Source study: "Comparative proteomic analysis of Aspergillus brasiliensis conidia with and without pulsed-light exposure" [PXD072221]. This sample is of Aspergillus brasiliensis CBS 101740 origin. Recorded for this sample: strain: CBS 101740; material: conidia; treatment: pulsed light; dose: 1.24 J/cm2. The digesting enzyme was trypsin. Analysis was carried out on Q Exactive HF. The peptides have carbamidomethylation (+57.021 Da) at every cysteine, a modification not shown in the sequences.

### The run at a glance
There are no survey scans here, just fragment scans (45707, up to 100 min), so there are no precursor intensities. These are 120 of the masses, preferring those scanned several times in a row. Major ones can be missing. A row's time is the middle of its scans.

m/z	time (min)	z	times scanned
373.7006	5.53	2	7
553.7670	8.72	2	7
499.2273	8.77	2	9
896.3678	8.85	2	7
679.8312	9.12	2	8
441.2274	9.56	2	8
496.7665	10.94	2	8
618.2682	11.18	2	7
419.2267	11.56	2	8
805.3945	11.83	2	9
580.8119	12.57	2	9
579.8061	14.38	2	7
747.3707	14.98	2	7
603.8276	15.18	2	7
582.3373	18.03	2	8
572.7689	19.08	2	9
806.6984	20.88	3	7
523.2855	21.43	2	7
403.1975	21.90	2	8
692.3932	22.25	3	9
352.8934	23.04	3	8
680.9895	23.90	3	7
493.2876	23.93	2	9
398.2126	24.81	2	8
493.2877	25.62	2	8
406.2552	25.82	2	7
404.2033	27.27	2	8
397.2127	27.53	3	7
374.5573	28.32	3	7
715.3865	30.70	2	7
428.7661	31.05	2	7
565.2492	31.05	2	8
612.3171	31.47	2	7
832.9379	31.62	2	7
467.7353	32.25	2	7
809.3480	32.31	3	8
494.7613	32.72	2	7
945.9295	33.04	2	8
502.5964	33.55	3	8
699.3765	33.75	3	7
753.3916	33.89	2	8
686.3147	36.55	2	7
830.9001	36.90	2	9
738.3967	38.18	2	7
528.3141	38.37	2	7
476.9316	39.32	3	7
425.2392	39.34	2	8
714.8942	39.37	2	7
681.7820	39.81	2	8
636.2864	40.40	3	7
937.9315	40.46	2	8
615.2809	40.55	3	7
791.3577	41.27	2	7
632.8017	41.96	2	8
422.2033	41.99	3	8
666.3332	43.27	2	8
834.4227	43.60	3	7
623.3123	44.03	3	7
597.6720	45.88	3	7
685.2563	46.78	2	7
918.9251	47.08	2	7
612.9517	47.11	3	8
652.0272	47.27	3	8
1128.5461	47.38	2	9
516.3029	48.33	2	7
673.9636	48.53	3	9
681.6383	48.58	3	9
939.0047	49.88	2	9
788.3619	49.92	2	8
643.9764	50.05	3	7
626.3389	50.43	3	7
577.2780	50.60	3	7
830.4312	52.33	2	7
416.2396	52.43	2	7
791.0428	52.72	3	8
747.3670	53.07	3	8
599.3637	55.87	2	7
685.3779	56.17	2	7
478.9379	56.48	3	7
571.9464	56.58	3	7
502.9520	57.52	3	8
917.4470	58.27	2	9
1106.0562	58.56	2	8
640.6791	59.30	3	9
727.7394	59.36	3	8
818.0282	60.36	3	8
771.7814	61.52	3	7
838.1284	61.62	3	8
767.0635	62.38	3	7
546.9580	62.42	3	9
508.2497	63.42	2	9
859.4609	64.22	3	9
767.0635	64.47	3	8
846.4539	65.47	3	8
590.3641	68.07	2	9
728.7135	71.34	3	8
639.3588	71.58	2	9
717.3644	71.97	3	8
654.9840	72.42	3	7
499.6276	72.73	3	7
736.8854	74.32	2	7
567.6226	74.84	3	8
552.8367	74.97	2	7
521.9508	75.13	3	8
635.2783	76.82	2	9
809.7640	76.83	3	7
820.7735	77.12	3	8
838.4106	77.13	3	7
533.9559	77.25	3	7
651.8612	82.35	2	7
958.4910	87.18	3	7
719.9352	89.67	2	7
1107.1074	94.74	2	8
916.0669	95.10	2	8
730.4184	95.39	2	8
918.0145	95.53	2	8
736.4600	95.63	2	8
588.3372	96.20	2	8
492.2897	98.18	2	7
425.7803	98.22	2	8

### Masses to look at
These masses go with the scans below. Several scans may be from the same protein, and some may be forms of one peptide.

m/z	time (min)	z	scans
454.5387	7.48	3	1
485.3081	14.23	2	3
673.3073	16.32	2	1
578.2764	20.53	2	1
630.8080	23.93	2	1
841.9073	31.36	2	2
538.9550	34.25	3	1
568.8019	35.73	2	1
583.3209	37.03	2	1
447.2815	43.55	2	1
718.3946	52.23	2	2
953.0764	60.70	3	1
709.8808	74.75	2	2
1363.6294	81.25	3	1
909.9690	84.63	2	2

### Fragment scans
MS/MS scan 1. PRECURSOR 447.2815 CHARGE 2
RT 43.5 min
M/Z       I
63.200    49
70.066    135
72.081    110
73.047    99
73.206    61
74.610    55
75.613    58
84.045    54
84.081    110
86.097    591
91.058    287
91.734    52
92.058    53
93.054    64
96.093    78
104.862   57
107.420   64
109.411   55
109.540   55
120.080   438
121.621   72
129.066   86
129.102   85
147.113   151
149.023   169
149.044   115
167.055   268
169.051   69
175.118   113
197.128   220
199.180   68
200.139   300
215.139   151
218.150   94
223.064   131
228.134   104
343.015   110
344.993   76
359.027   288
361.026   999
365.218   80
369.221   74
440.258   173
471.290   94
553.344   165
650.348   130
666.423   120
Explained peaks: 70.066 imm(P); 86.097 imm(L/I); 175.118 y1+; 200.139 a2+; 228.134 b2+; 369.221 y3+; 440.258 y4+; 553.344 y5+; 666.423 y6+
Likeliest peptide: NLLLAPPR (confidence 99%)
Source protein: Nuclear pore complex protein Nup85 (ASPBRDRAFT_137580, A0A1L9U4G9)

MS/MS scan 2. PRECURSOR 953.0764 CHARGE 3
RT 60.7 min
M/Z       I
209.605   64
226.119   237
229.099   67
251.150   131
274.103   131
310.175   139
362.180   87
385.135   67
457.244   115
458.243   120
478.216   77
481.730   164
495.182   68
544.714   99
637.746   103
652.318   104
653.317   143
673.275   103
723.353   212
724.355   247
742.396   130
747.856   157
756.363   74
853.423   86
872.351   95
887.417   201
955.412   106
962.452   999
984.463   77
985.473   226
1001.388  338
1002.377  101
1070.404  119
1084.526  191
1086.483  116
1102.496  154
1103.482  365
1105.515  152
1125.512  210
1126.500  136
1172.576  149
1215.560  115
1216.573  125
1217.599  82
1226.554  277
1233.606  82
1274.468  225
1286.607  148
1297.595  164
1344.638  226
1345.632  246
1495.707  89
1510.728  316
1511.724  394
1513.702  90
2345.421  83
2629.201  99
Explained peaks: 274.103 internal SAD; 481.730 y8++; 495.182 b4+; 544.714 b9++; 637.746 b11++; 673.275 b12++; 747.856 y14-H2O++; 872.351 b7+; 962.452 y8+; 1001.388 b8+; 1070.404 b9-H2O+; 1125.512 y9+; 1226.554 y10+; 1274.468 b11+; 1297.595 y11+
Likeliest peptide: [Acetyl]-ADEHETFESADAGASATYPMQCSALR (confidence 90%)
Source protein: Eukaryotic translation initiation factor 5A (ASPBRDRAFT_40413, A0A1L9UUD4)

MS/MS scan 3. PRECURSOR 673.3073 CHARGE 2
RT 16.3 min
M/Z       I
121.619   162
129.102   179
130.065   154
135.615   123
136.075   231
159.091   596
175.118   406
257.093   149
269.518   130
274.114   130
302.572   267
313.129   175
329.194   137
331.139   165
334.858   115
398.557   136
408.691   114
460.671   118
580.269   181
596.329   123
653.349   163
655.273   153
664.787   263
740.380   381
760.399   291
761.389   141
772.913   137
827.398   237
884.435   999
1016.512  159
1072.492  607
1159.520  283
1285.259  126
Explained peaks: 159.091 imm(W); 175.118 y1+; 274.114 b2+; 313.129 b3-H2O+; 331.139 b3+; 580.269 y12++; 596.329 y5+; 653.349 y6+; 664.787 p-NH3++; 740.380 y7+; 827.398 y8+; 884.435 y9+; 1072.492 y11+; 1159.520 y12+
Likeliest peptide: WSGMGSSGNAVHR (confidence 99%)
Source protein: CENP-V/GFA domain-containing protein (ASPBRDRAFT_131017, A0A1L9UD32)

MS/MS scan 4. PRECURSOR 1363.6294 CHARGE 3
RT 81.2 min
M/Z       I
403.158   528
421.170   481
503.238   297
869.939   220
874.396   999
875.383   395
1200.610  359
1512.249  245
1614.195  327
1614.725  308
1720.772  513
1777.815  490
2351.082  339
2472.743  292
Explained peaks: 403.158 b3-H2O+; 421.170 b3+; 874.396 y8+; 1200.610 y11+; 1720.772 y31++
Likeliest peptide: EYQLLDVTDDDFLSLMDENGNTKDDVKVPEGETGER isolated at M+2 (confidence 45%) or EYQLLDVTDDDFLSLMDEN[Deamidated]GNTKDDVKVPEGETGER isolated at M+1 (confidence 10%)
A deamidated peptide is hard to tell from a heavier isotope of the unmodified one.
Source protein: Eukaryotic translation initiation factor 5A (ASPBRDRAFT_40413, A0A1L9UUD4), if the peptide is right

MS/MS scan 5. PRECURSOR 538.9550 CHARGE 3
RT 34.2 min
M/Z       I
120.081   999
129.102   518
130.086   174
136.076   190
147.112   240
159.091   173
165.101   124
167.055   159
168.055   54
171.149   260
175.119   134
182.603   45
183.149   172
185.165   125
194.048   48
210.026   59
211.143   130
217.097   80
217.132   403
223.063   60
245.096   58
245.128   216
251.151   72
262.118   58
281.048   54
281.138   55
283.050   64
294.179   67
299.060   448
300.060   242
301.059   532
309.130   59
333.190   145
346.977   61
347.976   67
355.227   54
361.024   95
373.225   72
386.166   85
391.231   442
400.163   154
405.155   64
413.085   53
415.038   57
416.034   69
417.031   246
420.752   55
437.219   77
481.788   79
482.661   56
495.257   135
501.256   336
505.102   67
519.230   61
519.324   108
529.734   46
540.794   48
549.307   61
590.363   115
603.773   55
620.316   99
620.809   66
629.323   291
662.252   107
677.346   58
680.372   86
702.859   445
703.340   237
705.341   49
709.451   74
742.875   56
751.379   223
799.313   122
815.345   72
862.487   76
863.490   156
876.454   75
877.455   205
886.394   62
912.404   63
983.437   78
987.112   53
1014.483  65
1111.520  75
Explained peaks: 120.081 imm(F); 129.102 y1-H2O+; 130.086 y1-NH3+; 147.112 y1+; 183.149 a2+; 211.143 b2+; 294.179 y2+; 391.231 y3+; 405.155 internal PFC; 420.752 y7++; 501.256 y12+++; 519.324 y4+; 540.794 y9-NH3++; 549.307 y9++; 590.363 y5+; 620.316 y10-H2O++; 620.809 y10-NH3++; 629.323 y10++; 702.859 y11++; 742.875 y12-NH3++; 751.379 y12++; 799.313 internal PFCQEH; 912.404 b7+
Likeliest peptide: LPFCQEHLAKPFK (confidence 99%)
Source protein: CENP-V/GFA domain-containing protein (ASPBRDRAFT_131017, A0A1L9UD32)

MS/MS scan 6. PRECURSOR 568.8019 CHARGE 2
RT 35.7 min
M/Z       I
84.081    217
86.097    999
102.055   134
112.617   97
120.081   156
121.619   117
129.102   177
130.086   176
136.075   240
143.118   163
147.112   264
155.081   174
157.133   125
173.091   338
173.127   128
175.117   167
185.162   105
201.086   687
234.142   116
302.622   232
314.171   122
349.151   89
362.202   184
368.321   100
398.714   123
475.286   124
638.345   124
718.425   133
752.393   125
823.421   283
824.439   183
Explained peaks: 84.081 imm(K-NH3); 86.097 imm(L/I); 102.055 imm(E); 129.102 y1-H2O+; 130.086 y1-NH3+; 136.075 imm(Y); 147.112 y1+; 173.091 a2+; 201.086 b2+; 314.171 b3+; 349.151 internal ANY; 362.202 y3+; 475.286 y4+; 638.345 y5+; 752.393 y6+; 823.421 y7+
Likeliest peptide: AEIANYINTK (confidence 99%)
Source protein: Aminotransferase class I/classII large domain-containing protein (ASPBRDRAFT_122243, A0A1L9UNE0)

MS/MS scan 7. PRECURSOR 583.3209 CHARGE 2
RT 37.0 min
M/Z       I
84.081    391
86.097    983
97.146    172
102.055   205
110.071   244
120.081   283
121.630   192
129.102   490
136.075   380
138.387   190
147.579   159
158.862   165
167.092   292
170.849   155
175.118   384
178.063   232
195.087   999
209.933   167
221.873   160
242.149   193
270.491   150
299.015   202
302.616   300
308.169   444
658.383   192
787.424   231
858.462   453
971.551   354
Explained peaks: 86.097 imm(L/I); 102.055 imm(E); 110.071 imm(H); 167.092 a2+; 175.118 y1+; 195.087 b2+; 308.169 b3+; 658.383 y6+; 787.424 y7+; 858.462 y8+; 971.551 y9+
Likeliest peptide: GHLAEAADLLR (confidence 99%)
Source protein: Nuclear pore complex protein Nup85 (ASPBRDRAFT_137580, A0A1L9U4G9)

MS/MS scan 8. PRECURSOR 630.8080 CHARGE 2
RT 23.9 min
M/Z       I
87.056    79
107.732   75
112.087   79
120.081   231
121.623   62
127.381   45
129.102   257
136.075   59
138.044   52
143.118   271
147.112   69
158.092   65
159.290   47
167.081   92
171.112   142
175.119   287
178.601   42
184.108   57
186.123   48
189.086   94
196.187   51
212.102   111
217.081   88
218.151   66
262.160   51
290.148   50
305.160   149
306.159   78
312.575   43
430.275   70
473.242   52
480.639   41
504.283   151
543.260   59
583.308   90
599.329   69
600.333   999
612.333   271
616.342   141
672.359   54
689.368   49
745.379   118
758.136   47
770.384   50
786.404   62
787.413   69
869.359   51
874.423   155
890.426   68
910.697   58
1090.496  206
Explained peaks: 112.087 imm(R-NH3); 143.118 a2+; 158.092 y1-NH3+; 171.112 b2+; 175.119 y1+; 430.275 y4+; 616.342 y6+; 745.379 y7+; 874.423 y8+; 1090.496 y10+
Likeliest peptide: AVSEEEGEALAR (confidence 99%)
Source protein: Ras-like protein (ASPBRDRAFT_53131, A0A1L9UUH2)

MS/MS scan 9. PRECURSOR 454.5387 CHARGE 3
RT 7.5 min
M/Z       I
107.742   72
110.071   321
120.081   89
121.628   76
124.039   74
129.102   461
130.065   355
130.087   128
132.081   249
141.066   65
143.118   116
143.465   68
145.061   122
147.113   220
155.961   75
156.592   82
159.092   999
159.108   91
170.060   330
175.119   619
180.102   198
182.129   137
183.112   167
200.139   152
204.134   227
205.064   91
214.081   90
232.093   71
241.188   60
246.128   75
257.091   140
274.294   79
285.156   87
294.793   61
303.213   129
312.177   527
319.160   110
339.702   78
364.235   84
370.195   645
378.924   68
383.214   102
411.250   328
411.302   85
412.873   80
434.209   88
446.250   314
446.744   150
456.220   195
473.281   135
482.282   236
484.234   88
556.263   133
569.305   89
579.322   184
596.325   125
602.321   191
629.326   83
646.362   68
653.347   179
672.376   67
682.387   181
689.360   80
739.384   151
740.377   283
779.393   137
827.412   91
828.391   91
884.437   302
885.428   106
Against scan 3, the neutral mass is about 15.99 Da heavier. Recurring here: scan 3's y1+, y5+, y6+, y7+, y8+ and y9+.
Explained peaks: 110.071 imm(H); 156.592 y2++; 159.092 imm(W); 175.119 y1+; 214.081 internal GSS-H2O; 232.093 internal GSS; 285.156 internal NAV; 312.177 y2+; 411.250 y3+; 434.209 y9-NH3++; 482.282 y4+; 596.325 y5+; 653.347 y6+; 740.377 y7+; 827.412 y8+; 884.437 y9+
Likeliest peptide: WSGM[Oxidation]GSSGNAVHR (confidence 99%)
Source protein: CENP-V/GFA domain-containing protein (ASPBRDRAFT_131017, A0A1L9UD32)

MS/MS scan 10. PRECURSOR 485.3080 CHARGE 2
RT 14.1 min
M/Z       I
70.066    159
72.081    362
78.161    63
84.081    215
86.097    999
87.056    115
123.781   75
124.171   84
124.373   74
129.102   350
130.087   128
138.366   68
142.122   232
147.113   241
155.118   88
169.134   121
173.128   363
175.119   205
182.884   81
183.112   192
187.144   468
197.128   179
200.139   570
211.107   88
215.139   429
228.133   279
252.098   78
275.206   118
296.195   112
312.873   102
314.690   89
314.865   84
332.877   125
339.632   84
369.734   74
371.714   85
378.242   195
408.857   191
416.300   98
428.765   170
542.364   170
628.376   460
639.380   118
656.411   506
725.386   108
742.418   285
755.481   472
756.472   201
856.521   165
Explained peaks: 70.066 imm(P); 72.081 imm(V); 84.081 imm(K-NH3); 86.097 imm(L/I); 87.056 imm(N); 129.102 y1-H2O+; 130.087 y1-NH3+; 147.113 y1+; 187.144 a2+; 197.128 b2-H2O+; 215.139 b2+; 275.206 y2+; 296.195 b3-H2O+; 369.734 y7-NH3++; 378.242 y7++; 428.765 y8++; 542.364 y5+; 639.380 y6-NH3+; 656.411 y6+; 755.481 y7+; 856.521 y8+
Likeliest peptide: LTVNGPIKK (confidence 99%)
Source protein: CENP-V/GFA domain-containing protein (ASPBRDRAFT_131017, A0A1L9UD32)

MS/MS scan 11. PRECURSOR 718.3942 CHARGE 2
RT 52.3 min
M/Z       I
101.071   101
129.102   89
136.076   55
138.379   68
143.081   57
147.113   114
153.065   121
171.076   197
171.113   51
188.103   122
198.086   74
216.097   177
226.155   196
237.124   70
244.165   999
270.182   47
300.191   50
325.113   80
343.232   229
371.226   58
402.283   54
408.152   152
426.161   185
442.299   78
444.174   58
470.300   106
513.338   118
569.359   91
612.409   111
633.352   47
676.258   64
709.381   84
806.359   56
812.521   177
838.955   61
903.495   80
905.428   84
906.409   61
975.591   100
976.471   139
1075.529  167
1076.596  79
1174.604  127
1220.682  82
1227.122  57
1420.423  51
Explained peaks: 101.071 a1+; 129.102 y1-H2O+; 136.076 imm(Y); 147.113 y1+; 171.113 internal VA; 188.103 a2+; 198.086 b2-H2O+; 216.097 b2+; 226.155 y2-H2O+; 244.165 y2+; 270.182 internal VAV; 300.191 internal SLV; 343.232 y3+; 371.226 internal SLVA; 442.299 y4+; 444.174 b5-NH3+; 513.338 y5+; 612.409 y6+; 709.381 p-H2O++; 806.359 b8-H2O+; 812.521 y8+; 905.428 b9-H2O+; 906.409 b9-NH3+; 975.591 y9+; 976.471 b10-H2O+; 1075.529 b11-H2O+; 1174.604 b12-H2O+; 1220.682 y12+
Likeliest peptide: QSGSTYSLVAVVPK (confidence 99%)
Source protein: CENP-V/GFA domain-containing protein (ASPBRDRAFT_131017, A0A1L9UD32)

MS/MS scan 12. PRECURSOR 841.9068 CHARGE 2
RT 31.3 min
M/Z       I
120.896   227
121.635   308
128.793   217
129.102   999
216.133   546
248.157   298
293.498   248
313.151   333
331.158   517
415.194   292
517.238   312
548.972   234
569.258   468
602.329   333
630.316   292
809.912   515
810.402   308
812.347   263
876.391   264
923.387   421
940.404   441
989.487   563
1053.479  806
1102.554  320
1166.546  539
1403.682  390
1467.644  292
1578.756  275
Explained peaks: 129.102 y1-H2O+; 216.133 b2+; 602.329 a5+; 630.316 b5+; 1053.479 y8+
Likeliest peptide: KSEERDEFESWIK (confidence 60%)
Source protein: Uncharacterized protein (ASPBRDRAFT_39984, A0A1L9USS4), if the peptide is right

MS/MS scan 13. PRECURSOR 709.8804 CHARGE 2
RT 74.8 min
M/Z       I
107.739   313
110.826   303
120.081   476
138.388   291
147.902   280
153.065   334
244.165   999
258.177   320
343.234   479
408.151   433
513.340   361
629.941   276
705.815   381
Against scan 11, the neutral mass is about 17.03 Da lighter. Shared peaks include that scan's y2+, y3+ and y5+.
Explained peaks: 244.165 y2+; 343.234 y3+; 513.340 y5+
Likeliest peptide: [Gln->pyro-Glu]-QSGSTYSLVAVVPK (confidence 60%)
Source protein: CENP-V/GFA domain-containing protein (ASPBRDRAFT_131017, A0A1L9UD32), if the peptide is right

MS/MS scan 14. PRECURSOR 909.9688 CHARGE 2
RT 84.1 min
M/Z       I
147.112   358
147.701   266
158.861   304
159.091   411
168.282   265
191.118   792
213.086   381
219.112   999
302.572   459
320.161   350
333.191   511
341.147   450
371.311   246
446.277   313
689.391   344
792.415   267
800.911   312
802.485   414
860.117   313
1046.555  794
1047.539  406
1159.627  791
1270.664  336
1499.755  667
Explained peaks: 147.112 y1+; 159.091 imm(W); 191.118 a2+; 213.086 internal PD; 219.112 b2+; 320.161 b3+; 333.191 y2+; 341.147 internal PDQ; 446.277 y3+; 689.391 y6+; 792.415 y14-NH3++; 800.911 y14++; 802.485 y7+; 1046.555 y9+; 1159.627 y10+; 1270.664 y11-NH3+; 1499.755 y13+
Likeliest peptide: AFTPDQLEDLSGVLWK (confidence 99%)
Source protein: Proteasome activator subunit 4 (ASPBRDRAFT_30769, A0A1L9UH59)

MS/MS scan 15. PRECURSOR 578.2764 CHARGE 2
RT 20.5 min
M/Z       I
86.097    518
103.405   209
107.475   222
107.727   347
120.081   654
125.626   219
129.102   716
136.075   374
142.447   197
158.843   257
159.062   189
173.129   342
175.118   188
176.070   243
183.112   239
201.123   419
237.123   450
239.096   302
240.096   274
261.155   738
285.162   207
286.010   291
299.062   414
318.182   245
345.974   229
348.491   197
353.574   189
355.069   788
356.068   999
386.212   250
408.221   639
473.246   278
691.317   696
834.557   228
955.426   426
Explained peaks: 136.075 imm(Y); 173.129 a2+; 175.118 y1+; 183.112 b2-H2O+; 201.123 b2+; 386.212 y3+; 473.246 y4+; 691.317 y6+; 955.426 y8+
Likeliest peptide: VTTYSMSPNR (confidence 99%)
Source protein: Cytochrome b-c1 complex subunit 8 (ASPBRDRAFT_41253, A0A1L9UPB2)

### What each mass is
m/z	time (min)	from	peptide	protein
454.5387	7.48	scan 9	WSGM[Oxidation]GSSGNAVHR	CENP-V/GFA domain-containing protein (A0A1L9UD32)
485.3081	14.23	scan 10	LTVNGPIKK	CENP-V/GFA domain-containing protein (A0A1L9UD32)
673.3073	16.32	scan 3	WSGMGSSGNAVHR	CENP-V/GFA domain-containing protein (A0A1L9UD32)
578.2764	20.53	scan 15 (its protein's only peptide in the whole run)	VTTYSMSPNR	Cytochrome b-c1 complex subunit 8 (A0A1L9UPB2) (rests on one peptide)
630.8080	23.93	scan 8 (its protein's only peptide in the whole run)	AVSEEEGEALAR	Ras-like protein (A0A1L9UUH2) (rests on one peptide)
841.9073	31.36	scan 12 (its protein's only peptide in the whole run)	KSEERDEFESWIK (uncertain)	Uncharacterized protein (A0A1L9USS4), if the peptide is right (rests on one peptide)
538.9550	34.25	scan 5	LPFCQEHLAKPFK	CENP-V/GFA domain-containing protein (A0A1L9UD32)
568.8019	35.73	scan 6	AEIANYINTK	Aminotransferase class I/classII large domain-containing protein (A0A1L9UNE0)
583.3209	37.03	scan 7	GHLAEAADLLR	Nuclear pore complex protein Nup85 (A0A1L9U4G9)
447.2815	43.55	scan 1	NLLLAPPR	Nuclear pore complex protein Nup85 (A0A1L9U4G9)
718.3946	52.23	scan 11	QSGSTYSLVAVVPK	CENP-V/GFA domain-containing protein (A0A1L9UD32)
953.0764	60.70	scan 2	[Acetyl]-ADEHETFESADAGASATYPMQCSALR	Eukaryotic translation initiation factor 5A (A0A1L9UUD4)
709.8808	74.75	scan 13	[Gln->pyro-Glu]-QSGSTYSLVAVVPK (uncertain)	CENP-V/GFA domain-containing protein (A0A1L9UD32), if the peptide is right
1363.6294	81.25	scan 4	EYQLLDVTDDDFLSLMDENGNTKDDVKVPEGETGER isolated at M+2 (only a guess)	Eukaryotic translation initiation factor 5A (A0A1L9UUD4), if the peptide is right
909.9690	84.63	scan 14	AFTPDQLEDLSGVLWK	Proteasome activator subunit 4 (A0A1L9UH59)

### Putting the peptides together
- Scans 1 and 7: 2 peptides of Nuclear pore complex protein Nup85 (ASPBRDRAFT_137580, A0A1L9U4G9). These scans cover residues 355-362 and 415-425 of its 1127 residues.
- Scans 3, 5, 9, 10 and 11: 4 peptides of CENP-V/GFA domain-containing protein (ASPBRDRAFT_131017, A0A1L9UD32). These scans cover residues 35-48, 51-72 and 120-132 of its 136 residues. Scan 13 may belong here too.